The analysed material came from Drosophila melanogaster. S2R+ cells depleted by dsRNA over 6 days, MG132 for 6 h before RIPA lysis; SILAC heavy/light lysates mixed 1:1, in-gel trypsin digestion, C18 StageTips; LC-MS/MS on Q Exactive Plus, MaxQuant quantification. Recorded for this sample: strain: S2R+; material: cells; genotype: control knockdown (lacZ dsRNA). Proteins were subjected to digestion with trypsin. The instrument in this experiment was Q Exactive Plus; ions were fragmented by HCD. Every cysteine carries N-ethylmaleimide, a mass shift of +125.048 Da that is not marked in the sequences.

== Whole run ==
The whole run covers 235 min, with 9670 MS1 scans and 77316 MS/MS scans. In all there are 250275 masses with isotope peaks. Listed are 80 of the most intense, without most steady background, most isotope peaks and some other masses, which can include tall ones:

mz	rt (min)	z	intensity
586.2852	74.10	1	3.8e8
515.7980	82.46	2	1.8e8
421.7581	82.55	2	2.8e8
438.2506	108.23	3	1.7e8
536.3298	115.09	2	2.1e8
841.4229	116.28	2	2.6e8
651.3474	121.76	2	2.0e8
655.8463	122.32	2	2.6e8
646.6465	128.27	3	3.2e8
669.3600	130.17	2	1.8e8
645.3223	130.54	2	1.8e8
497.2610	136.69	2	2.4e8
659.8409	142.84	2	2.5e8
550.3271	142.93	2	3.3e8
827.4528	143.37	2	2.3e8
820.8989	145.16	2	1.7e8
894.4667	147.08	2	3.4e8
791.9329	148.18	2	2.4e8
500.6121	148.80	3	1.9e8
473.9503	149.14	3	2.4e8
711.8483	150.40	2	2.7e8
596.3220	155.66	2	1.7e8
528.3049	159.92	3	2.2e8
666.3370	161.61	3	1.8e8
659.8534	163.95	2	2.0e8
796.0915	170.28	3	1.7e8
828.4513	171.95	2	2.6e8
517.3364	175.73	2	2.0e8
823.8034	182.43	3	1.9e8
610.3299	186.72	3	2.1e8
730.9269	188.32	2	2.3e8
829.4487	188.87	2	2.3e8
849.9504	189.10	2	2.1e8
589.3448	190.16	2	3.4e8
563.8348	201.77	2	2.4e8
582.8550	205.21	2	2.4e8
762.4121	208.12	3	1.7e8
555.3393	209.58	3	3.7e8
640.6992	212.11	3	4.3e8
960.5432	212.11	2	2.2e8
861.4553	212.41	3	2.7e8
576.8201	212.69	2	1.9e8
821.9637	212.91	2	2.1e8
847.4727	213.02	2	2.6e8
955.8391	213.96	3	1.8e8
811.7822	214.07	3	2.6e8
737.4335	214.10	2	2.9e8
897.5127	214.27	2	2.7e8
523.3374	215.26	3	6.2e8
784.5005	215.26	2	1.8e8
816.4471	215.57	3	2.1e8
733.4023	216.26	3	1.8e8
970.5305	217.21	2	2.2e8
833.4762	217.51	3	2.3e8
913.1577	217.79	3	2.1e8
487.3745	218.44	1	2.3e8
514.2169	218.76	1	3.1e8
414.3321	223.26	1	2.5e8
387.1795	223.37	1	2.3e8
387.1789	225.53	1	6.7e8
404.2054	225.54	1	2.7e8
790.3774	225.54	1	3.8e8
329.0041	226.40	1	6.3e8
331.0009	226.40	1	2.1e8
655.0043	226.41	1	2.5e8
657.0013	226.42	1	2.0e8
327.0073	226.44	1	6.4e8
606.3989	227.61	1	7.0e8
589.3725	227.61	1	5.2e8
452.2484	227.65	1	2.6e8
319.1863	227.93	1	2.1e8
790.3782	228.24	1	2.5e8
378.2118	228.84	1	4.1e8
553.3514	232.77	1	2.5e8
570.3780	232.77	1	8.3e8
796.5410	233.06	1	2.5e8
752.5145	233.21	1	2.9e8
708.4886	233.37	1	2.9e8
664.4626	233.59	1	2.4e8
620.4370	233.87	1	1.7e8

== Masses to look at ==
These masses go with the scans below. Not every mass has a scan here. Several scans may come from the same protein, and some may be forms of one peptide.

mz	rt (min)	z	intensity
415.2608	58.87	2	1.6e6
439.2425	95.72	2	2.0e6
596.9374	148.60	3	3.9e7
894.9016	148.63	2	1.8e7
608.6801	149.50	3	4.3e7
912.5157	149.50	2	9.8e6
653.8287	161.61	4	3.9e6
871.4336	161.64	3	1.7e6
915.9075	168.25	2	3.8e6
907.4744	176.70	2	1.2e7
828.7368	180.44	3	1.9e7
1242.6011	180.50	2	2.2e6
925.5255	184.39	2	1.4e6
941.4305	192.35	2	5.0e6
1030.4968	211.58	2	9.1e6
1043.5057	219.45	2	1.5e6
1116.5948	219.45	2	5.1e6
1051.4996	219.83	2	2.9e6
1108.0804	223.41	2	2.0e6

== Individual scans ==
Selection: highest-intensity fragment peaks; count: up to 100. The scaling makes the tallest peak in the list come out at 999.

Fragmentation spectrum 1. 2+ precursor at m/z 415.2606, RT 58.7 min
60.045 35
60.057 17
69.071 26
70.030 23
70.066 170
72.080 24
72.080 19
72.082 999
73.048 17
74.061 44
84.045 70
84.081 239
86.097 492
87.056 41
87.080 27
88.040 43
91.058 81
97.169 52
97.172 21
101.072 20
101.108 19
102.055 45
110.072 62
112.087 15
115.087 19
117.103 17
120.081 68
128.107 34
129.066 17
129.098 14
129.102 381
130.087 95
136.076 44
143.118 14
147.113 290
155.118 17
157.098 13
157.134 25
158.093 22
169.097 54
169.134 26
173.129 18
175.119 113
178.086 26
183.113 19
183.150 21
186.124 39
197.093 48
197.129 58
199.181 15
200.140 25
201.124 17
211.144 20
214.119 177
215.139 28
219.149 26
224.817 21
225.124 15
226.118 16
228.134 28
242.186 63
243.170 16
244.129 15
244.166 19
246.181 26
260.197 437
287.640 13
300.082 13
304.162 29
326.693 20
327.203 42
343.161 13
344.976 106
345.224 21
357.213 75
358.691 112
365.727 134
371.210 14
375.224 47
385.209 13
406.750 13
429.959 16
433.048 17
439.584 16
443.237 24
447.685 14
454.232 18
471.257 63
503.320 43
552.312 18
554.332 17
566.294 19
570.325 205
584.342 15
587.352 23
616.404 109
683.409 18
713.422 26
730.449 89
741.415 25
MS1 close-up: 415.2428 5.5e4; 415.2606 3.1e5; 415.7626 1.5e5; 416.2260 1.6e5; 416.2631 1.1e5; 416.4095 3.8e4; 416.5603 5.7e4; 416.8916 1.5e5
First choice: VNLKDLK (prob. 99%)
Ion assignments:
m/z 72.080: a1
m/z 72.082: immonium V
m/z 84.081: immonium K-NH3
m/z 86.097: immonium L/I
m/z 87.056: immonium N
m/z 88.040: immonium D
m/z 101.108: immonium K
m/z 129.102: y1-H2O
m/z 130.087: y1-NH3
m/z 147.113: y1
m/z 186.124: a2
m/z 197.093: b2-NH3
m/z 200.140: internal NL-CO
m/z 214.119: b2
m/z 219.149: b4-H2O++
m/z 228.134: internal NL
m/z 242.186: y2-H2O
m/z 243.170: y2-NH3
m/z 244.129: internal KD
m/z 260.197: y2
m/z 327.203: b3
m/z 357.213: y3-H2O
m/z 365.727: y6++
m/z 375.224: y3
m/z 406.750: precursor-NH3++
m/z 471.257: internal NLKD
m/z 503.320: y4
m/z 552.312: b5-H2O
m/z 570.325: b5
m/z 616.404: y5
m/z 683.409: b6
m/z 713.422: y6-NH3
m/z 730.449: y6

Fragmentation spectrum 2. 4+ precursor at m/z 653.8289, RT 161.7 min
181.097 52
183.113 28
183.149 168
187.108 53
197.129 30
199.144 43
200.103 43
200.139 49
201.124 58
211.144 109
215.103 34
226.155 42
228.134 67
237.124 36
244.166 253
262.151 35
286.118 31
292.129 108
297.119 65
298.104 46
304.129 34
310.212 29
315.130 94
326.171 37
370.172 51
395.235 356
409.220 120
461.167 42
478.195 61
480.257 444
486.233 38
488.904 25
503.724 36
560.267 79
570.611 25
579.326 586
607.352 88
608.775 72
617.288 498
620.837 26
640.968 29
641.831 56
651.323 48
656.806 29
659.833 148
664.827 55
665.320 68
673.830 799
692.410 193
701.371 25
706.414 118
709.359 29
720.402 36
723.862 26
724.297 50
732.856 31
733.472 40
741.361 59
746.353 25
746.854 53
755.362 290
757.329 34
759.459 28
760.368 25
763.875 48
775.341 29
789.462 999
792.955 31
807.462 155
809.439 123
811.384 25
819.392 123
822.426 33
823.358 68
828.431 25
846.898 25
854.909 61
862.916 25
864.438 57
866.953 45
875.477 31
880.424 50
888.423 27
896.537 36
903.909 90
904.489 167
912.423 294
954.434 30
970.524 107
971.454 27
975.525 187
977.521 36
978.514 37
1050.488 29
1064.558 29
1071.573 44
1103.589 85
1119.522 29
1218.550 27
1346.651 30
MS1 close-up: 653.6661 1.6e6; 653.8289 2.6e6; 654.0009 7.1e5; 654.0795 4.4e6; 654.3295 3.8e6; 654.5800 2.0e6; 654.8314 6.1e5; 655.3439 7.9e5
First choice: KTASYM(+15.99)HGNLNLYQADPLVAFSR (prob. 98%)
Ion assignments:
m/z 183.149: internal PL-CO
m/z 200.103: internal QA
m/z 200.139: internal NL-CO
m/z 211.144: internal PL
m/z 228.134: internal NL
m/z 262.151: y2
m/z 292.129: internal YQ
m/z 310.212: internal PLV
m/z 315.130: internal QAD
m/z 326.171: internal DPL
m/z 395.235: y7++
m/z 409.220: y3
m/z 478.195: internal YQAD
m/z 480.257: y4
m/z 503.724: b9++
m/z 560.267: b10++
m/z 579.326: y5
m/z 608.775: b11-NH3++
m/z 617.288: b11++
m/z 640.968: b17+++
m/z 664.827: b12-H2O++
m/z 665.320: b12-NH3++
m/z 673.830: b12++
m/z 692.410: y6
m/z 746.353: b13-H2O++
m/z 746.854: b13-NH3++
m/z 755.362: b13++
m/z 789.462: y7
m/z 819.392: b14++
m/z 854.909: b15++
m/z 903.909: b16-NH3++
m/z 904.489: y8
m/z 912.423: b16++
m/z 975.525: y9
m/z 1103.589: y10
m/z 1119.522: b10
m/z 1346.651: b12

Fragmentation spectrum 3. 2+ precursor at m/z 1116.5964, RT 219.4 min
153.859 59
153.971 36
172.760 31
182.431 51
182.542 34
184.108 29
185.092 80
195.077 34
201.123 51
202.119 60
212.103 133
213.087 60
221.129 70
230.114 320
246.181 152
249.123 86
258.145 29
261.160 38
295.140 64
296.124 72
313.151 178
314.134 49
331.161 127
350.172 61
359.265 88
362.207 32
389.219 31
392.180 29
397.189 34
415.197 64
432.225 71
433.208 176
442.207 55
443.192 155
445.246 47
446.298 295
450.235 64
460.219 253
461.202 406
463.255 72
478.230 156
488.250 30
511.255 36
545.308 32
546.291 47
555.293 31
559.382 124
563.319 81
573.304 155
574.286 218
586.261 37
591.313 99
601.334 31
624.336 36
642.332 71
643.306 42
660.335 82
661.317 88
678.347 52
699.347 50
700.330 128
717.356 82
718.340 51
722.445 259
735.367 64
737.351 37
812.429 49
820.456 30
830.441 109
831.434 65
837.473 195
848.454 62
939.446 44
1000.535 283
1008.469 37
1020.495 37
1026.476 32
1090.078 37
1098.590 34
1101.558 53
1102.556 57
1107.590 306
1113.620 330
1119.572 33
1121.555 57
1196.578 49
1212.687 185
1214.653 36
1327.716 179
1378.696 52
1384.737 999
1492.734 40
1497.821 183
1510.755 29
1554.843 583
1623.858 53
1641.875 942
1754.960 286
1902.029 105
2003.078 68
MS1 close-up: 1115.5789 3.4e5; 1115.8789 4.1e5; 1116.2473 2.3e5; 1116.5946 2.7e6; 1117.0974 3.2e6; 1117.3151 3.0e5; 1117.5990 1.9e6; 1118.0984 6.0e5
First choice: QTTFLSGLGDVLYDYLSIVK (prob. 99%)
Ion assignments:
m/z 201.123: internal LS
m/z 202.119: a2
m/z 212.103: b2-H2O
m/z 213.087: b2-NH3
m/z 221.129: internal TF-CO
m/z 230.114: b2
m/z 246.181: y2
m/z 249.123: internal TF
m/z 258.145: internal LSG
m/z 261.160: internal FL
m/z 313.151: b3-H2O
m/z 314.134: b3-NH3
m/z 331.161: b3
m/z 350.172: internal TTF
m/z 359.265: y3
m/z 362.207: internal TFL
m/z 392.180: internal LYD
m/z 446.298: y4
m/z 450.235: a4
m/z 460.219: b4-H2O
m/z 461.202: b4-NH3
m/z 463.255: internal TTFL
m/z 478.230: b4
m/z 559.382: y5
m/z 563.319: a5
m/z 573.304: b5-H2O
m/z 574.286: b5-NH3
m/z 591.313: b5
m/z 660.335: b6-H2O
m/z 661.317: b6-NH3
m/z 678.347: b6
m/z 717.356: b7-H2O
m/z 718.340: b7-NH3
m/z 722.445: y6
m/z 735.367: b7
m/z 812.429: y15-H2O++
m/z 820.456: a8
m/z 830.441: b8-H2O
m/z 837.473: y7
m/z 848.454: b8
m/z 1000.535: y8
m/z 1020.495: b10
m/z 1101.558: b11-H2O
m/z 1102.556: b11-H2O iso1
m/z 1107.590: precursor-H2O++
m/z 1113.620: y9
m/z 1119.572: b11
m/z 1212.687: y10
m/z 1214.653: b12-H2O
m/z 1327.716: y11
m/z 1378.696: b13-NH3
m/z 1384.737: y12
m/z 1492.734: b14-H2O
m/z 1497.821: y13
m/z 1510.755: b14
m/z 1554.843: y14
m/z 1623.858: y15-H2O
m/z 1641.875: y15
m/z 1754.960: y16
m/z 1902.029: y17
m/z 2003.078: y18

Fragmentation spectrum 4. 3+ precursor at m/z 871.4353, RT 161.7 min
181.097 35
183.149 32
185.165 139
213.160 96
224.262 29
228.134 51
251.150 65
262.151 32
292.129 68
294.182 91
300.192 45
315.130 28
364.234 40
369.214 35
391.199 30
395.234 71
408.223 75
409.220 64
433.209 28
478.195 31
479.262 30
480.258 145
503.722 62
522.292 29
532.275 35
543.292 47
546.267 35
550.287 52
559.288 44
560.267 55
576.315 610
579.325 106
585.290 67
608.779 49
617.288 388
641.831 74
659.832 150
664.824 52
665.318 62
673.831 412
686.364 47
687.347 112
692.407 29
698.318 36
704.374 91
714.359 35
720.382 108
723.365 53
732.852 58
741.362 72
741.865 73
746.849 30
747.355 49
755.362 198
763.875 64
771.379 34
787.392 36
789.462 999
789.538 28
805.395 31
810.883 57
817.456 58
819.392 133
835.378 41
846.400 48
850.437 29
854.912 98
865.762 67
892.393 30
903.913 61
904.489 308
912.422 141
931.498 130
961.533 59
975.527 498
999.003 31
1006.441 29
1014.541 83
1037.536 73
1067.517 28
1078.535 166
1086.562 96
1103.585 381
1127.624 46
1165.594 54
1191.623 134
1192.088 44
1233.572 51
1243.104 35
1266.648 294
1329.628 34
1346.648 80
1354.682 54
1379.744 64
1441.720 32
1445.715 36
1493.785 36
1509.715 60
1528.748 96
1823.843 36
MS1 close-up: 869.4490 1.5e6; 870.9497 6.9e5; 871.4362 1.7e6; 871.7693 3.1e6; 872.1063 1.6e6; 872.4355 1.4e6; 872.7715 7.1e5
The same neutral mass as scan 2, in a different charge state and at about the same time. Recurring here: scan 2's y4, y5, y6, y7, y7++, y8, y9 and y10.
First choice: KTASYM(+15.99)HGNLNLYQADPLVAFSR (prob. 99%)
Ion assignments:
m/z 228.134: internal NL
m/z 262.151: y2
m/z 292.129: internal YQ
m/z 315.130: internal QAD
m/z 391.199: internal NLY
m/z 395.234: y7++
m/z 409.220: y3
m/z 478.195: internal YQAD
m/z 479.262: y9-H2O++
m/z 480.258: y4
m/z 503.722: b9++
m/z 543.292: y10-H2O++
m/z 560.267: b10++
m/z 579.325: y5
m/z 608.779: b11-NH3++
m/z 617.288: b11++
m/z 664.824: b12-H2O++
m/z 665.318: b12-NH3++
m/z 673.831: b12++
m/z 692.407: y6
m/z 698.318: b6
m/z 746.849: b13-NH3++
m/z 747.355: b13-NH3++ iso1
m/z 755.362: b13++
m/z 771.379: y20+++
m/z 789.462: y7
m/z 810.883: b14-NH3++
m/z 819.392: b14++
m/z 835.378: b7
m/z 846.400: b15-NH3++
m/z 854.912: b15++
m/z 865.762: precursor-NH3+++
m/z 892.393: b8
m/z 903.913: b16-NH3++
m/z 904.489: y8
m/z 912.422: b16++
m/z 975.527: y9
m/z 1006.441: b9
m/z 1086.562: y10-NH3
m/z 1103.585: y10
m/z 1192.088: y21++
m/z 1233.572: b11
m/z 1266.648: y11
m/z 1329.628: b12-NH3
m/z 1346.648: b12
m/z 1379.744: y12
m/z 1445.715: b13-CH4SO
m/z 1493.785: y13
m/z 1509.715: b13
m/z 1823.843: b16
Probable second peptide in the scan: VLSSYIM(+15.99)NIQPANFK (2+, m/z 870.95): b2 213.160, y2 294.182, b3 300.192, y3 408.223, b5 550.287, y5 576.315, y6 704.374, y7 817.456, y8 931.498, b9 1037.536, y9 1078.535, b10 1165.594, y10 1191.623, y11 1354.682, y12 1441.720, y13 1528.748

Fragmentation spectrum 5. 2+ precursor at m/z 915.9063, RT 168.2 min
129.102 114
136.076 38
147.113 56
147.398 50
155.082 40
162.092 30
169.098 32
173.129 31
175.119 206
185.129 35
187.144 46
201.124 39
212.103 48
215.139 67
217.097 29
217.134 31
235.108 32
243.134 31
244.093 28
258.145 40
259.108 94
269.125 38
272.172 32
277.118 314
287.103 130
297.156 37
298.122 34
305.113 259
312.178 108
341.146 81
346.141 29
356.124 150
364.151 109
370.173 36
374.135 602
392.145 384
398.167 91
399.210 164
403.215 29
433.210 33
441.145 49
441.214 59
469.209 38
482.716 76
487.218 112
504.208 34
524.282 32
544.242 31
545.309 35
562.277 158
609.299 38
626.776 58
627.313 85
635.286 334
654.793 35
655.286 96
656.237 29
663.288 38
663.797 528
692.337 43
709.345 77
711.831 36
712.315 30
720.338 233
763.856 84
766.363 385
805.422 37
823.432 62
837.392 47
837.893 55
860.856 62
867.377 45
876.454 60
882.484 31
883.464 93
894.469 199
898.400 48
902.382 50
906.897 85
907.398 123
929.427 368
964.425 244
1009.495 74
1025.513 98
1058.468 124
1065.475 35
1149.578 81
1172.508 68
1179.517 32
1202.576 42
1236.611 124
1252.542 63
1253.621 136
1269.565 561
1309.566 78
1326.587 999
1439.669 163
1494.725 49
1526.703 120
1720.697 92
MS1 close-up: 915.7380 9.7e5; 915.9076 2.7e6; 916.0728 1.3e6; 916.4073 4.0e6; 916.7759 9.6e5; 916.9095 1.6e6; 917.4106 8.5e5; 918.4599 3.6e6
First choice: (+42.01)-DFSLGPNEYGFYSHR (prob. 85%)
Ion assignments:
m/z 136.076: immonium Y
m/z 155.082: internal GP
m/z 173.129: internal SL-CO
m/z 175.119: y1
m/z 201.124: internal SL
m/z 212.103: internal PN
m/z 217.097: internal FS-H2O
m/z 235.108: internal FS
m/z 244.093: internal NE
m/z 258.145: internal SLG
m/z 269.125: internal GPN
m/z 277.118: a2
m/z 287.103: b2-H2O
m/z 305.113: b2
m/z 312.178: y2
m/z 341.146: internal PNE
m/z 364.151: a3
m/z 374.135: b3-H2O
m/z 392.145: b3
m/z 398.167: internal GPNE
m/z 399.210: y3
m/z 487.218: b4-H2O
m/z 504.208: internal PNEY
m/z 544.242: b5-H2O
m/z 562.277: y4
m/z 626.776: y10-NH3++
m/z 635.286: y10++
m/z 654.793: y11-H2O++
m/z 655.286: y11-NH3++
m/z 663.797: y11++
m/z 709.345: y5
m/z 711.831: y12-NH3++
m/z 720.338: y12++
m/z 763.856: y13++
m/z 766.363: y6
m/z 837.392: y14++
m/z 837.893: y14++ iso1
m/z 902.382: b8
m/z 906.897: precursor-H2O++
m/z 907.398: precursor-NH3++
m/z 929.427: y7
m/z 1058.468: y8
m/z 1172.508: y9
m/z 1252.542: y10-NH3
m/z 1309.566: y11-NH3
m/z 1326.587: y11
m/z 1439.669: y12
m/z 1526.703: y13

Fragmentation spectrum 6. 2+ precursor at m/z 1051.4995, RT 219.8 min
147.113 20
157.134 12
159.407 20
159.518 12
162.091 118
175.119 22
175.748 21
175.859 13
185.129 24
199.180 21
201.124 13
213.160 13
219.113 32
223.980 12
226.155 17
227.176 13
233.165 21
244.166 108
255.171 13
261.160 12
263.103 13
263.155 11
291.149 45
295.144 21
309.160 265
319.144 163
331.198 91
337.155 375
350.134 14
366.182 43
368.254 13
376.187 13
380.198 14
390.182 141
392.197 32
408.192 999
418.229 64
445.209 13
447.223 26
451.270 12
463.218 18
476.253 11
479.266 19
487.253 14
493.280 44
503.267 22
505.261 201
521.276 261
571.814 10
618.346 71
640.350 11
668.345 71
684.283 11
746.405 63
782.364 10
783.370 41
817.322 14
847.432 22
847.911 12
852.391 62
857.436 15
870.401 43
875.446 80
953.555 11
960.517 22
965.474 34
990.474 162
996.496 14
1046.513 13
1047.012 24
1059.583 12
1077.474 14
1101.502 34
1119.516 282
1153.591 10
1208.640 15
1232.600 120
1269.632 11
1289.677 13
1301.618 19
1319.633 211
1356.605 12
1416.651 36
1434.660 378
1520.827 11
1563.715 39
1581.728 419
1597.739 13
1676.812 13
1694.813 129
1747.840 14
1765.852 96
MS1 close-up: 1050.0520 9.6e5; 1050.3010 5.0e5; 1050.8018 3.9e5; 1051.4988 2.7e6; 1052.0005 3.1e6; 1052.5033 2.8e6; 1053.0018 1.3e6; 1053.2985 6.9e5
First choice: (+42.01)-FFALFDSLEDEQISSSPK (prob. 55%)
Ion assignments:
m/z 147.113: y1
m/z 157.134: internal AL-CO
m/z 162.091: a1
m/z 185.129: internal AL
m/z 201.124: internal SL
m/z 219.113: internal FA
m/z 226.155: y2-H2O
m/z 233.165: internal LF-CO
m/z 244.166: y2
m/z 261.160: internal LF
m/z 263.103: internal FD
m/z 309.160: a2
m/z 319.144: b2-H2O
m/z 331.198: y3
m/z 337.155: b2
m/z 350.134: internal FDS
m/z 376.187: internal LFD
m/z 380.198: a3
m/z 390.182: b3-H2O
m/z 408.192: b3
m/z 418.229: y4
m/z 447.223: internal ALFD
m/z 463.218: internal LFDS
m/z 479.266: internal FALF
m/z 487.253: y5-H2O
m/z 493.280: a4
m/z 503.267: b4-H2O
m/z 505.261: y5
m/z 521.276: b4
m/z 618.346: y6
m/z 640.350: a5
m/z 668.345: b5
m/z 746.405: y7
m/z 782.364: y14-H2O++
m/z 783.370: b6
m/z 847.911: y15++
m/z 852.391: b7-H2O
m/z 857.436: y8-H2O
m/z 870.401: b7
m/z 875.446: y8
m/z 965.474: b8-H2O
m/z 990.474: y9
m/z 1101.502: y10-H2O
m/z 1119.516: y10
m/z 1232.600: y11
m/z 1301.618: y12-H2O
m/z 1319.633: y12
m/z 1356.605: b11
m/z 1416.651: y13-H2O
m/z 1434.660: y13
m/z 1563.715: y14-H2O
m/z 1581.728: y14
m/z 1597.739: b13
m/z 1676.812: y15-H2O
m/z 1694.813: y15
m/z 1747.840: y16-H2O
m/z 1765.852: y16

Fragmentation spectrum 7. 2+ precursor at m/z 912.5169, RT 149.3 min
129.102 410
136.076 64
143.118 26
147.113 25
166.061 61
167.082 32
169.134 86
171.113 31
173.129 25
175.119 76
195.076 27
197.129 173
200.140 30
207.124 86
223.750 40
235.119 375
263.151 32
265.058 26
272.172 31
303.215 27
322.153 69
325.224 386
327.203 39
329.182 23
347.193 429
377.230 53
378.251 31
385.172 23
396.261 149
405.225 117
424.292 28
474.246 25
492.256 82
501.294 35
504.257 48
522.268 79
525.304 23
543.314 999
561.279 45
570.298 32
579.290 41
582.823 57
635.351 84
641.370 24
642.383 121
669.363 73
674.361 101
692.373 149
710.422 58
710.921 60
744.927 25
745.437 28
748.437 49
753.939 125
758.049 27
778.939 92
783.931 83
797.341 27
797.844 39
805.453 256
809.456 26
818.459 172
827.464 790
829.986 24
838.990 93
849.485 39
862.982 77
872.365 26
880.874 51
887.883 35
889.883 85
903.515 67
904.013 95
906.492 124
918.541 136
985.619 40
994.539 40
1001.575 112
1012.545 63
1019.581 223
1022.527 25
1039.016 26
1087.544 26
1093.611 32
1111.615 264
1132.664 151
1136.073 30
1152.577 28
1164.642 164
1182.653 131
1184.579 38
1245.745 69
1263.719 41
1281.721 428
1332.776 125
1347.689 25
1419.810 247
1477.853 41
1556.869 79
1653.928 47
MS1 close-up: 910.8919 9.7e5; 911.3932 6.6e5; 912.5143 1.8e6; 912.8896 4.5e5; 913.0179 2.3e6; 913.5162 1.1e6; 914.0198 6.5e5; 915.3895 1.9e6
First choice: VAPHSSIILTYVPVKAE (prob. 99%)
Ion assignments:
m/z 136.076: immonium Y
m/z 143.118: a2
m/z 169.134: internal VP-CO
m/z 171.113: b2
m/z 197.129: internal VP
m/z 200.140: internal KA
m/z 207.124: internal PH-CO
m/z 235.119: internal PH
m/z 322.153: internal PHS
m/z 325.224: internal PVK
m/z 329.182: y3-H2O
m/z 347.193: y3
m/z 377.230: a4
m/z 396.261: internal PVKA
m/z 405.225: b4
m/z 424.292: internal VPVK
m/z 474.246: b5-H2O
m/z 492.256: b5
m/z 501.294: b10-H2O++
m/z 522.268: internal PHSSI
m/z 525.304: y5-H2O
m/z 543.314: y5
m/z 561.279: b6-H2O
m/z 579.290: b6
m/z 582.823: b11-H2O++
m/z 635.351: internal PHSSII
m/z 641.370: b12++
m/z 642.383: y6
m/z 674.361: b7-H2O
m/z 692.373: b7
m/z 778.939: y14++
m/z 805.453: b8
m/z 818.459: y15-H2O++
m/z 827.464: y15++
m/z 829.986: b16-H2O++
m/z 838.990: b16++
m/z 862.982: y16++
m/z 903.515: precursor-H2O++
m/z 904.013: precursor-H2O++ iso1
m/z 906.492: y8
m/z 918.541: b9
m/z 1001.575: b10-H2O
m/z 1019.581: b10
m/z 1132.664: y10
m/z 1164.642: b11-H2O
m/z 1182.653: b11
m/z 1245.745: y11
m/z 1263.719: b12-H2O
m/z 1281.721: b12
m/z 1332.776: y12
m/z 1419.810: y13
m/z 1477.853: b14
m/z 1556.869: y14
m/z 1653.928: y15

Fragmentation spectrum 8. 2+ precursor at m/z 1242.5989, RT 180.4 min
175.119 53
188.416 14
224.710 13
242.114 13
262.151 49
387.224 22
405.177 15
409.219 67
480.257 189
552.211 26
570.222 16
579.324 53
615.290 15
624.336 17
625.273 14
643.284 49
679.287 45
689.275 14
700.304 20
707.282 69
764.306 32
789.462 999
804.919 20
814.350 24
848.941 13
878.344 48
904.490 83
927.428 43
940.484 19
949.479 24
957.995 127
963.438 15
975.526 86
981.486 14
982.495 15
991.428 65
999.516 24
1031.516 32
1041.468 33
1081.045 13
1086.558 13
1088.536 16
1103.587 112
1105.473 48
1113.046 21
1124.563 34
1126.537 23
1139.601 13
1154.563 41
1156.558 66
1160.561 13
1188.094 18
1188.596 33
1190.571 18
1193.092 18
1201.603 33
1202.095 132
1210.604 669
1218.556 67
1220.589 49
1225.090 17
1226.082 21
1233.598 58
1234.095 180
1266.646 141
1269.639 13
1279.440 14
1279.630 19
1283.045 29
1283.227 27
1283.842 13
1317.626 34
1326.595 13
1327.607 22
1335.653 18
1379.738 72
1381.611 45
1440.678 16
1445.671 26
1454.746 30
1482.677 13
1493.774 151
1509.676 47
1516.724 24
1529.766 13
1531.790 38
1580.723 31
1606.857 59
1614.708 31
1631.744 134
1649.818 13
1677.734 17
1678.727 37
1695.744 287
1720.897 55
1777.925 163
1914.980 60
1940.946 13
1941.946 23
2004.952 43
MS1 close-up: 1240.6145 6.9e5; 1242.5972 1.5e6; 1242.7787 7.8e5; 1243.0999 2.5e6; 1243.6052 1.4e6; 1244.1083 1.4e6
Compared with scan 4, the neutral mass is about 128.10 Da lighter. The peaks in common include scan 4's y5, y7, y8, y9, y10, y11, y12 and y13. Shifted by that mass: scan 4's b6 to 570.222 (b5 here), b7 to 707.282 (b6 here), b8 to 764.306 (b7 here), b9 to 878.344 (b8 here), b11 to 1105.473 (b10 here).
First choice: TASYM(+15.99)HGNLNLYQADPLVAFSR (prob. 99%)
Ion assignments:
m/z 175.119: y1
m/z 242.114: b3-H2O
m/z 262.151: y2
m/z 405.177: b4-H2O
m/z 409.219: y3
m/z 480.257: y4
m/z 552.211: b5-H2O
m/z 570.222: b5
m/z 579.324: y5
m/z 643.284: b6-CH4SO
m/z 679.287: a6
m/z 689.275: b6-H2O
m/z 700.304: b7-CH4SO
m/z 707.282: b6
m/z 764.306: b7
m/z 789.462: y7
m/z 814.350: b8-CH4SO
m/z 878.344: b8
m/z 904.490: y8
m/z 927.428: b9-CH4SO
m/z 949.479: y17-NH3++
m/z 957.995: y17++
m/z 963.438: a9
m/z 975.526: y9
m/z 991.428: b9
m/z 999.516: y18-CH4SO++
m/z 1031.516: y18++
m/z 1041.468: b10-CH4SO
m/z 1081.045: y19-CH4SO++
m/z 1086.558: y10-NH3
m/z 1103.587: y10
m/z 1105.473: b10
m/z 1113.046: y19++
m/z 1124.563: y20-CH4SO++
m/z 1154.563: b11-CH4SO
m/z 1156.558: y20++
m/z 1210.604: precursor-CH4SO++
m/z 1218.556: b11
m/z 1233.598: precursor-H2O++
m/z 1234.095: precursor-NH3++
m/z 1266.646: y11
m/z 1317.626: b12-CH4SO
m/z 1379.738: y12
m/z 1381.611: b12
m/z 1493.774: y13
m/z 1509.676: b13
m/z 1516.724: b14-CH4SO
m/z 1580.723: b14
m/z 1606.857: y14
m/z 1631.744: b15-CH4SO
m/z 1677.734: b15-H2O
m/z 1678.727: b15-NH3
m/z 1695.744: b15
m/z 1720.897: y15
m/z 1777.925: y16
m/z 1914.980: y17
m/z 1940.946: b18-CH4SO
m/z 1941.946: b18-CH4SO iso1
m/z 2004.952: b18

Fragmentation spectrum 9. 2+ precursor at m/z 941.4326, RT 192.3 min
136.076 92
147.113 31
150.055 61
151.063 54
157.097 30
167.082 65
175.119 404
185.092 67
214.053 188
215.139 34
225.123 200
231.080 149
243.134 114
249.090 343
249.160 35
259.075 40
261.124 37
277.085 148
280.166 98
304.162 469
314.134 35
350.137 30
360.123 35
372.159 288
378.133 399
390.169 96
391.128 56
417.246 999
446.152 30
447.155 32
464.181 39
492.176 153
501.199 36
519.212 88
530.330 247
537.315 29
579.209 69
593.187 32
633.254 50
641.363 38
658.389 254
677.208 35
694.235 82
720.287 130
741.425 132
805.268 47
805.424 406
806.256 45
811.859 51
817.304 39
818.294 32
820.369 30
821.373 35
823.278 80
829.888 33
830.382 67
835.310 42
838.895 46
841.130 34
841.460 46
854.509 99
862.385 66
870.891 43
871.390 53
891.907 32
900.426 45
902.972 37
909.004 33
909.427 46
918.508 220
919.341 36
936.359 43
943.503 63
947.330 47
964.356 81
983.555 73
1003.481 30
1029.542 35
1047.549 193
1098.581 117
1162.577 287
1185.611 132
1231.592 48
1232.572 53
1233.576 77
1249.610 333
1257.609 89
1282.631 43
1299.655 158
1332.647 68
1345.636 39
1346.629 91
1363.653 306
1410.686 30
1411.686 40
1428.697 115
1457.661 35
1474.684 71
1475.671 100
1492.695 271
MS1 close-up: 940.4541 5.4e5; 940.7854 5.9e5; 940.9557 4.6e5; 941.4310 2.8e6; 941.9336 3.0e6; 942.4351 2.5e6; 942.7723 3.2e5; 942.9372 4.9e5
First choice: (+42.01)-VTM(+15.99)ENSDEIM(+15.99)QILER (prob. 99%)
Ion assignments:
m/z 175.119: y1
m/z 215.139: a2
m/z 225.123: b2-H2O
m/z 231.080: internal TM(+15.99)-H2O
m/z 243.134: b2
m/z 249.090: internal TM(+15.99)
m/z 259.075: internal M(+15.99)E-H2O
m/z 277.085: internal M(+15.99)E
m/z 304.162: y2
m/z 360.123: internal TM(+15.99)E-H2O
m/z 372.159: b3-H2O
m/z 378.133: internal TM(+15.99)E
m/z 390.169: b3
m/z 391.128: internal M(+15.99)EN
m/z 417.246: y3
m/z 446.152: internal ENSD
m/z 492.176: internal TM(+15.99)EN
m/z 501.199: b4-H2O
m/z 519.212: b4
m/z 530.330: y4
m/z 633.254: b5
m/z 641.363: y5-NH3
m/z 658.389: y5
m/z 720.287: b6
m/z 741.425: y6-CH4SO
m/z 805.424: y6
m/z 811.859: y13-NH3++
m/z 817.304: b7-H2O
m/z 818.294: b7-NH3
m/z 820.369: y13++
m/z 835.310: b7
m/z 838.895: y14-CH4SO++
m/z 854.509: y7-CH4SO
m/z 862.385: y14-NH3++
m/z 870.891: y14++
m/z 871.390: y14++ iso1
m/z 909.427: precursor-CH4SO++
m/z 918.508: y7
m/z 936.359: a8
m/z 947.330: b8-NH3
m/z 964.356: b8
m/z 983.555: y8-CH4SO
m/z 1029.542: y8-H2O
m/z 1047.549: y8
m/z 1098.581: y9-CH4SO
m/z 1162.577: y9
m/z 1185.611: y10-CH4SO
m/z 1231.592: y10-H2O
m/z 1232.572: y10-NH3
m/z 1233.576: y10-NH3 iso1
m/z 1249.610: y10
m/z 1299.655: y11-CH4SO
m/z 1345.636: y11-H2O
m/z 1346.629: y11-NH3
m/z 1363.653: y11
m/z 1428.697: y12-CH4SO
m/z 1474.684: y12-H2O
m/z 1475.671: y12-NH3
m/z 1492.695: y12

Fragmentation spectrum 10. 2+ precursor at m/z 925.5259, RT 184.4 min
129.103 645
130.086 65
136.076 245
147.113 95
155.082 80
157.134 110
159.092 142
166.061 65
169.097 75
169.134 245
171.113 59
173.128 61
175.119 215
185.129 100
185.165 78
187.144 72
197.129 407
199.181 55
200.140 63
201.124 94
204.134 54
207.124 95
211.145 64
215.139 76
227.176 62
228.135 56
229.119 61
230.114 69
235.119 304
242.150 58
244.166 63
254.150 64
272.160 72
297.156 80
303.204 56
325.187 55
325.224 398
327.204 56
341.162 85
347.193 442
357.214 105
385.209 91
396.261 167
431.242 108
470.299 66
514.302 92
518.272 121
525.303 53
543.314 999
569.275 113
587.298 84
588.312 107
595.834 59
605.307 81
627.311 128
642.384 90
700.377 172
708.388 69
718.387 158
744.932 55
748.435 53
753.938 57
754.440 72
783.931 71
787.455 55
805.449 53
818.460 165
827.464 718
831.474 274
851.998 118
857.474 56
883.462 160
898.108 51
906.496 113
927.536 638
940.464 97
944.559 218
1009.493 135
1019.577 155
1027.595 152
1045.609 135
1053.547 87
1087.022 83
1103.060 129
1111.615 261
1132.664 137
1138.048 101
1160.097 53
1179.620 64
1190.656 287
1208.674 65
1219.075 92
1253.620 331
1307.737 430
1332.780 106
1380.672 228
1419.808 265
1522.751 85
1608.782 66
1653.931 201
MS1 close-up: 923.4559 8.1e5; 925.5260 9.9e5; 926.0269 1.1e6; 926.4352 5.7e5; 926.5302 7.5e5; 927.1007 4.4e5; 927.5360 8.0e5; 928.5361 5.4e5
Compared with scan 7, the neutral mass is about 26.02 Da heavier. The peaks in common include scan 7's y5, y6, y8, y10, y12, y13, y15 and y15++. Shifted by that mass: scan 7's b2 to 197.129, b4 to 431.242, b5 to 518.272, b6 to 605.307, b7 to 718.387.
First choice: (+26.02)-VAPHSSIILTYVPVKAE (prob. 75%)
Ion assignments:
m/z 136.076: immonium Y
m/z 169.097: internal AP
m/z 169.134: a2
m/z 173.128: internal SI-CO
m/z 187.144: internal LT-CO
m/z 197.129: b2
m/z 199.181: internal II-CO
m/z 200.140: internal KA
m/z 201.124: internal SI
m/z 207.124: internal PH-CO
m/z 215.139: internal LT
m/z 227.176: internal II
m/z 235.119: internal PH
m/z 325.224: internal PVK
m/z 347.193: y3
m/z 396.261: internal PVKA
m/z 431.242: b4
m/z 514.302: b10-H2O++
m/z 518.272: b5
m/z 525.303: y5-H2O
m/z 543.314: y5
m/z 587.298: b6-H2O
m/z 595.834: b11-H2O++
m/z 605.307: b6
m/z 642.384: y6
m/z 700.377: b7-H2O
m/z 718.387: b7
m/z 805.449: y7
m/z 818.460: y15-H2O++
m/z 827.464: y15++
m/z 831.474: b8
m/z 851.998: b16++
m/z 906.496: y8
m/z 944.559: b9
m/z 1019.577: y9
m/z 1027.595: b10-H2O
m/z 1045.609: b10
m/z 1132.664: y10
m/z 1190.656: b11-H2O
m/z 1208.674: b11
m/z 1307.737: b12
m/z 1332.780: y12
m/z 1419.808: y13
m/z 1653.931: y15

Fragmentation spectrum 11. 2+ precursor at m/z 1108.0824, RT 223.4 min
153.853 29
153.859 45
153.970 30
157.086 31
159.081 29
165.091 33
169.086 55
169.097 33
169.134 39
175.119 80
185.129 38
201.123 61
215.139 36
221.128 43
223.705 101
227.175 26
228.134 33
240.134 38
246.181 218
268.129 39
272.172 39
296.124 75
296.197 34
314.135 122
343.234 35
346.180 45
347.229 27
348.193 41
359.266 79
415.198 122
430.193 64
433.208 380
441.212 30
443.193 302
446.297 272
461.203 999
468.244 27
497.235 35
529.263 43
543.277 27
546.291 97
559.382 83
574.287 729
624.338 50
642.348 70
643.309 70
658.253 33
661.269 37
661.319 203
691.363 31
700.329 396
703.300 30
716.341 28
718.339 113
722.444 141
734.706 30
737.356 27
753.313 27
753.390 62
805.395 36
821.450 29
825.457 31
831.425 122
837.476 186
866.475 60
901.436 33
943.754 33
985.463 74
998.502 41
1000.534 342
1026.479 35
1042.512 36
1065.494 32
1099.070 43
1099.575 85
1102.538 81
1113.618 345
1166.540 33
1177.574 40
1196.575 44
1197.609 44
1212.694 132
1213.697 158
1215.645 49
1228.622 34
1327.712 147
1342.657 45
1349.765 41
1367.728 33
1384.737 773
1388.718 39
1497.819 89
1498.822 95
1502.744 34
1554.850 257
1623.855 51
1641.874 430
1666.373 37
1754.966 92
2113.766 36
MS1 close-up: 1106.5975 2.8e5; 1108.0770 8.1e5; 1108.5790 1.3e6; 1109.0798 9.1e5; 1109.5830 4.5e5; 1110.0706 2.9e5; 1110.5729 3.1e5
Against scan 3, this peptide measures about 17.03 Da lighter. Recurring here: that scan's y9, y10, y11, y12, y13, y14, y15 and y16. Moved by the same mass: scan 3's b3 to 314.135, b4 to 461.203, b5 to 574.287, b6 to 661.319, b7 to 718.339.
First choice: (-17.03)-QTTFLSGLGDVLYDYLSIVK (prob. 99%)
Ion assignments:
m/z 201.123: internal LS
m/z 228.134: internal GLG
m/z 246.181: y2
m/z 296.124: b3-H2O
m/z 314.135: b3
m/z 348.193: internal FLS
m/z 359.266: y3
m/z 433.208: a4
m/z 443.193: b4-H2O
m/z 446.297: y4
m/z 461.203: b4
m/z 546.291: a5
m/z 559.382: y5
m/z 574.287: b5
m/z 643.309: b6-H2O
m/z 661.319: b6
m/z 700.329: b7-H2O
m/z 718.339: b7
m/z 722.444: y6
m/z 831.425: b8
m/z 837.476: y7
m/z 985.463: b10-H2O
m/z 1000.534: y8
m/z 1099.070: precursor-H2O++
m/z 1099.575: precursor-NH3++
m/z 1102.538: b11
m/z 1113.618: y9
m/z 1197.609: b12-H2O
m/z 1212.694: y10
m/z 1213.697: y10 iso1
m/z 1327.712: y11
m/z 1384.737: y12
m/z 1497.819: y13
m/z 1498.822: y13 iso1
m/z 1554.850: y14
m/z 1623.855: y15-H2O
m/z 1641.874: y15
m/z 1754.966: y16

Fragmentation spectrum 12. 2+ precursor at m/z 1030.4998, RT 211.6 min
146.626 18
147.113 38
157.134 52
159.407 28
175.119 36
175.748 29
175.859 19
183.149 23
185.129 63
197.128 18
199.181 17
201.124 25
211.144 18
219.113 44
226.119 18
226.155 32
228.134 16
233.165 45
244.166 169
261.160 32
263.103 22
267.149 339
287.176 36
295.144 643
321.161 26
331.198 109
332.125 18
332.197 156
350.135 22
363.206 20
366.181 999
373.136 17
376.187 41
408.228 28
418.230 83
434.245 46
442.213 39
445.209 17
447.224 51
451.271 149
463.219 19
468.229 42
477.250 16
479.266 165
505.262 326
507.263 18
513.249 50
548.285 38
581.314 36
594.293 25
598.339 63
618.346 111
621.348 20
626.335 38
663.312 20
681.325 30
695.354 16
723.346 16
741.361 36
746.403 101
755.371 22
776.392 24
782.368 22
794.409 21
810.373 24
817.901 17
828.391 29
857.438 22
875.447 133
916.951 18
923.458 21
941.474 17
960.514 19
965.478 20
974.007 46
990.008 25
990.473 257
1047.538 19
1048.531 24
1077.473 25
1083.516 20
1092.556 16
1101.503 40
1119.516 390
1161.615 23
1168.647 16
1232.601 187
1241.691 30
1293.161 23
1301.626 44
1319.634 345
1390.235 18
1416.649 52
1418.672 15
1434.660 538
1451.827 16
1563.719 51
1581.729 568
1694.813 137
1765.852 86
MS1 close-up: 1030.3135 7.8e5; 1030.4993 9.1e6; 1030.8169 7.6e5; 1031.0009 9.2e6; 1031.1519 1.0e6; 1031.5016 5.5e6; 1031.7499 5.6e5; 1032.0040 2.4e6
First choice: FFALFDSLEDEQISSSPK (prob. 99%)
Ion assignments:
m/z 147.113: y1
m/z 157.134: internal AL-CO
m/z 185.129: internal AL
m/z 201.124: internal SL
m/z 219.113: internal FA
m/z 226.155: y2-H2O
m/z 233.165: internal LF-CO
m/z 244.166: y2
m/z 261.160: internal LF
m/z 263.103: internal FD
m/z 267.149: a2
m/z 295.144: b2
m/z 331.198: y3
m/z 332.125: internal FDS-H2O
m/z 332.197: internal FAL
m/z 350.135: internal FDS
m/z 366.181: b3
m/z 373.136: internal DEQ
m/z 376.187: internal LFD
m/z 418.230: y4
m/z 447.224: internal ALFD
m/z 451.271: a4
m/z 463.219: internal LFDS
m/z 479.266: b4
m/z 505.262: y5
m/z 598.339: a5
m/z 618.346: y6
m/z 626.335: b5
m/z 723.346: b6-H2O
m/z 741.361: b6
m/z 746.403: y7
m/z 782.368: y14-H2O++
m/z 828.391: b7
m/z 857.438: y8-H2O
m/z 875.447: y8
m/z 941.474: b8
m/z 990.473: y9
m/z 1101.503: y10-H2O
m/z 1119.516: y10
m/z 1232.601: y11
m/z 1301.626: y12-H2O
m/z 1319.634: y12
m/z 1416.649: y13-H2O
m/z 1434.660: y13
m/z 1563.719: y14-H2O
m/z 1581.729: y14
m/z 1694.813: y15
m/z 1765.852: y16

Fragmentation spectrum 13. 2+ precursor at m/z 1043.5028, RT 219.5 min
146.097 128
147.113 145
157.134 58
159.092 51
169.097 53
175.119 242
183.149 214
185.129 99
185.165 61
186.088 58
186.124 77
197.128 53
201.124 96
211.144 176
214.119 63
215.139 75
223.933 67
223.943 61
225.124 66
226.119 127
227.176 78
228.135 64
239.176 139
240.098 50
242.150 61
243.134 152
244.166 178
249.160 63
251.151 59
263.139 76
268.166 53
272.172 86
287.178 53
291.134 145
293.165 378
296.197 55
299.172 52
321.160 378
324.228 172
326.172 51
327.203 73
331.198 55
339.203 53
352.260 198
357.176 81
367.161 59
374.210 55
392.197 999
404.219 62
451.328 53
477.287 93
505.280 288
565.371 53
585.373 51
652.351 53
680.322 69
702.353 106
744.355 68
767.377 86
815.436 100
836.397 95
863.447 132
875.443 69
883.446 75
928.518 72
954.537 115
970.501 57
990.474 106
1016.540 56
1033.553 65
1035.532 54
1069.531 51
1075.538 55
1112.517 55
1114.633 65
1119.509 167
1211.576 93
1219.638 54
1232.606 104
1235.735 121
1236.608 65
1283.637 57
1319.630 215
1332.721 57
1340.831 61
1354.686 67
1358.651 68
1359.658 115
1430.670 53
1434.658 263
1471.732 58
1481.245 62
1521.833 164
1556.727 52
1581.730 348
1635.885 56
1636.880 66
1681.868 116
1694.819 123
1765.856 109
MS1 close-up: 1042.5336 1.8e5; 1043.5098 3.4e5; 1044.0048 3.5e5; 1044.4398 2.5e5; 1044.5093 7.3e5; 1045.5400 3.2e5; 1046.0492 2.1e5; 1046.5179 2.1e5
Against scan 12, this peptide measures about 26.01 Da heavier. The peaks in common include scan 12's y8, y9, y10, y11, y12, y13, y15 and y16. Moved by the same mass: that scan's b3 to 392.197, b4 to 505.280, b5 to 652.351, b6 to 767.377.
First choice: (+26.02)-FFALFDSLEDEQISSSPK (prob. 85%)
Ion assignments:
m/z 146.097: a1
m/z 147.113: y1
m/z 157.134: internal AL-CO
m/z 185.129: internal AL
m/z 201.124: internal SL
m/z 215.139: internal LE-CO
m/z 225.124: internal LE-H2O
m/z 242.150: internal QI
m/z 243.134: internal LE
m/z 244.166: y2
m/z 293.165: a2
m/z 321.160: b2
m/z 331.198: y3
m/z 392.197: b3
m/z 477.287: a4
m/z 505.280: b4
m/z 652.351: b5
m/z 767.377: b6
m/z 836.397: b7-H2O
m/z 875.443: y8
m/z 990.474: y9
m/z 1119.509: y10
m/z 1211.576: b10
m/z 1232.606: y11
m/z 1319.630: y12
m/z 1434.658: y13
m/z 1581.730: b13
m/z 1694.819: y15
m/z 1765.856: y16

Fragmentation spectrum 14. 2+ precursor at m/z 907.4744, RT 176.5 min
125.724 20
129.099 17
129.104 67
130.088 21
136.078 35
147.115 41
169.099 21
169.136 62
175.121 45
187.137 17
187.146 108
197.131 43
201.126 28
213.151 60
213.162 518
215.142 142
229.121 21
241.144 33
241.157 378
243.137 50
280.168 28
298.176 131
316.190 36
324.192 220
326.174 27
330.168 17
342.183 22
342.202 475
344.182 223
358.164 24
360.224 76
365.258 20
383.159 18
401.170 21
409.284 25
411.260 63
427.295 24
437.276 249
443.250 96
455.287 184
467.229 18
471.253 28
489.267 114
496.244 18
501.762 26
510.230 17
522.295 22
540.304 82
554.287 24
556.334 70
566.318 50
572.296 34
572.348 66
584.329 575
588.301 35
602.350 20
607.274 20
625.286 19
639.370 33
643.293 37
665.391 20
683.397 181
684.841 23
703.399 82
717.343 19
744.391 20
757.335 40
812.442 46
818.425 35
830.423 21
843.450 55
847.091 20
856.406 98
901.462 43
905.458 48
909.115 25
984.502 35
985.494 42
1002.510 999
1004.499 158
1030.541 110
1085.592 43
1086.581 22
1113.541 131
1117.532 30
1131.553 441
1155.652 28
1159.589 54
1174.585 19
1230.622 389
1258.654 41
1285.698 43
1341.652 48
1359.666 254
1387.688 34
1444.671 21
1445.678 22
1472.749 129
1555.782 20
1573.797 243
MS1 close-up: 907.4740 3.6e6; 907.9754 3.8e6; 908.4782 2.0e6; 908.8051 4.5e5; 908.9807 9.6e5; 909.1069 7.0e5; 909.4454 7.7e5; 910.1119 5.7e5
First choice: no reliable match

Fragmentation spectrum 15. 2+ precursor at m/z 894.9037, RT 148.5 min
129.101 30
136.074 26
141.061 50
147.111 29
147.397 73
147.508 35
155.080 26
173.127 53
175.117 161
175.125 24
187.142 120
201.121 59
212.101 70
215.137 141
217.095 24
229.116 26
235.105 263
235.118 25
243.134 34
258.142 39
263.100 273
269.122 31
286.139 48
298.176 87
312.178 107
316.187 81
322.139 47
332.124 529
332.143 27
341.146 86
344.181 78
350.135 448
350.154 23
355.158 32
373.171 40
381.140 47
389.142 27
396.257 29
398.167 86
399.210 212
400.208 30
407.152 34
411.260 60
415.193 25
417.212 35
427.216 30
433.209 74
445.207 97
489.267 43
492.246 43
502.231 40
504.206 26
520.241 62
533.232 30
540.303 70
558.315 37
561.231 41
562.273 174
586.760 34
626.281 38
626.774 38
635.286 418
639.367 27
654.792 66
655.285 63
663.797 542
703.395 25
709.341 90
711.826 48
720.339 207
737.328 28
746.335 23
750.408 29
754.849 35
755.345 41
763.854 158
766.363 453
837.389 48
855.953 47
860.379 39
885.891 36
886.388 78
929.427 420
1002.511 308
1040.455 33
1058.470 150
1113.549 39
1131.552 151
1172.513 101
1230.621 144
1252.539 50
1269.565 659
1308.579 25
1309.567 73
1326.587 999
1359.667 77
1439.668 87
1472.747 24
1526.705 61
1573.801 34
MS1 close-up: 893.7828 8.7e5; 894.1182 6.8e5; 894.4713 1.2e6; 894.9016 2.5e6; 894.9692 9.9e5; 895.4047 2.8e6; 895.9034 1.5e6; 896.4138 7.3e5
Against scan 5, this peptide measures about 42.01 Da lighter. The peaks in common include scan 5's y10++, y11, y11++, y12, y12++, y13, y13++ and y14++. Moved by the same mass: that scan's b2 to 263.100, b3 to 350.135, b8 to 860.379.
First choice: DFSLGPNEYGFYSHR (prob. 99%)
Ion assignments:
m/z 136.074: immonium Y
m/z 155.080: internal GP
m/z 173.127: internal SL-CO
m/z 175.117: y1
m/z 201.121: internal SL
m/z 235.105: a2
m/z 258.142: internal SLG
m/z 263.100: b2
m/z 312.178: y2
m/z 322.139: a3
m/z 332.124: b3-H2O
m/z 341.146: internal PNE
m/z 350.135: b3
m/z 398.167: internal GPNE
m/z 399.210: y3
m/z 445.207: b4-H2O
m/z 492.246: a5
m/z 502.231: b5-H2O
m/z 504.206: internal PNEY
m/z 520.241: b5
m/z 561.231: internal PNEYG
m/z 562.273: y4
m/z 586.760: y9++
m/z 626.281: y10-H2O++
m/z 626.774: y10-NH3++
m/z 635.286: y10++
m/z 654.792: y11-H2O++
m/z 655.285: y11-NH3++
m/z 663.797: y11++
m/z 709.341: y5
m/z 711.826: y12-NH3++
m/z 720.339: y12++
m/z 754.849: y13-H2O++
m/z 755.345: y13-NH3++
m/z 763.854: y13++
m/z 766.363: y6
m/z 837.389: y14++
m/z 860.379: b8
m/z 885.891: precursor-H2O++
m/z 886.388: precursor-NH3++
m/z 929.427: y7
m/z 1040.455: y8-H2O
m/z 1058.470: y8
m/z 1172.513: y9
m/z 1252.539: y10-NH3
m/z 1269.565: y10
m/z 1308.579: y11-H2O
m/z 1309.567: y11-NH3
m/z 1326.587: y11
m/z 1439.668: y12
m/z 1526.705: y13
Probable second peptide in the scan: TITLEVEPSDTIENVK (2+, m/z 894.46): y1 147.111, b2 215.137, b3 316.187, y4 489.267, b5 558.315, y6 703.395, y9 1002.511, y10 1131.552, y11 1230.621, y12 1359.667, y13 1472.747, y14 1573.801

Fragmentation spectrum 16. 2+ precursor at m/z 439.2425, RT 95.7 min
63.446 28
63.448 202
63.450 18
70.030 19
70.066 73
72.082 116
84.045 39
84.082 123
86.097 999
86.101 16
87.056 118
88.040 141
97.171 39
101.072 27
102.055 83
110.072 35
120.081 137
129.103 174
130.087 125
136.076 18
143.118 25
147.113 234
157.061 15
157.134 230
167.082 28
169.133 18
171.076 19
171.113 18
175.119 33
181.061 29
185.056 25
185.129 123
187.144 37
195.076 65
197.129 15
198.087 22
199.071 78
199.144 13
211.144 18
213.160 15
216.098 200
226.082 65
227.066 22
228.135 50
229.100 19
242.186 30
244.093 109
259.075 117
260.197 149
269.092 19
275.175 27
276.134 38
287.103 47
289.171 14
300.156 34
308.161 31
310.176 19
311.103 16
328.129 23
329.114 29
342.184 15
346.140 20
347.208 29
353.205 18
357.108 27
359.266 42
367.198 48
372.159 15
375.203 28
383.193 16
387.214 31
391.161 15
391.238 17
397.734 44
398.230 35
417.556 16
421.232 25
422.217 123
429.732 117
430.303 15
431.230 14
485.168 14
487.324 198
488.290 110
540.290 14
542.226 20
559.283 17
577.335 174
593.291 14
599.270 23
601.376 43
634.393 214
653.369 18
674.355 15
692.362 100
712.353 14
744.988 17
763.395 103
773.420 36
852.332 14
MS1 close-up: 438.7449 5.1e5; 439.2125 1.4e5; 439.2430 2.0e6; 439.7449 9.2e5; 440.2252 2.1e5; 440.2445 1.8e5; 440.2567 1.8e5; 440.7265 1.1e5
First choice: NEFGAVLK (prob. 99%)
Ion assignments:
m/z 72.082: immonium V
m/z 84.045: immonium E-H2O
m/z 84.082: immonium K-NH3
m/z 86.097: immonium L/I
m/z 87.056: a1
m/z 102.055: immonium E
m/z 120.081: immonium F
m/z 129.103: y1-H2O
m/z 130.087: y1-NH3
m/z 143.118: internal AV-CO
m/z 147.113: y1
m/z 171.113: internal AV
m/z 213.160: internal VL
m/z 216.098: a2
m/z 226.082: b2-H2O
m/z 227.066: b2-NH3
m/z 228.135: internal GAV
m/z 242.186: y2-H2O
m/z 244.093: b2
m/z 260.197: y2
m/z 276.134: internal FGA
m/z 359.266: y3
m/z 375.203: internal FGAV
m/z 391.161: b3
m/z 430.303: y4
m/z 487.324: y5
m/z 634.393: y6

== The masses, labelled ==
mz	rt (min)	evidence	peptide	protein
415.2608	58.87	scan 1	VNLKDLK	CD98hc
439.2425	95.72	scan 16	NEFGAVLK	CD98hc
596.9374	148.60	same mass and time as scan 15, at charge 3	DFSLGPNEYGFYSHR	CD98hc
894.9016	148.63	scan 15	DFSLGPNEYGFYSHR	CD98hc
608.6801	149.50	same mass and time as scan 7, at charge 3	VAPHSSIILTYVPVKAE	CD98hc
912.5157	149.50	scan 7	VAPHSSIILTYVPVKAE	CD98hc
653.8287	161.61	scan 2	KTASYM(+15.99)HGNLNLYQADPLVAFSR	CD98hc
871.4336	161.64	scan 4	KTASYM(+15.99)HGNLNLYQADPLVAFSR	CD98hc
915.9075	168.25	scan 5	(+42.01)-DFSLGPNEYGFYSHR	CD98hc
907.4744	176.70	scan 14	unknown	-
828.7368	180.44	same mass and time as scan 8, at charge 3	TASYM(+15.99)HGNLNLYQADPLVAFSR	CD98hc
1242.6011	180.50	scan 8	TASYM(+15.99)HGNLNLYQADPLVAFSR	CD98hc
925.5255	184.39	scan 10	(+26.02)-VAPHSSIILTYVPVKAE (uncertain)	CD98hc, if the peptide is right
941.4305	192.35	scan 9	(+42.01)-VTM(+15.99)ENSDEIM(+15.99)QILER	PPP4R2r
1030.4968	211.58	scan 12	FFALFDSLEDEQISSSPK	CD98hc
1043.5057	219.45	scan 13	(+26.02)-FFALFDSLEDEQISSSPK	CD98hc
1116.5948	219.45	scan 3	QTTFLSGLGDVLYDYLSIVK	CD98hc
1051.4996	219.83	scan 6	(+42.01)-FFALFDSLEDEQISSSPK (uncertain)	CD98hc, if the peptide is right
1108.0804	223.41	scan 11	(-17.03)-QTTFLSGLGDVLYDYLSIVK	CD98hc

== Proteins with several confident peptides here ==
- Scans 1, 2, 3, 4, 5, 7, 8, 11, 12, 13, 15 and 16: 8 peptides of alpha-glucosidase (CD98hc, A0A0B4KGE4). These scans cover residues 327-334, 351-403, 526-548 and 606-629 of its 629 residues. Scans 6 and 10 may belong here too.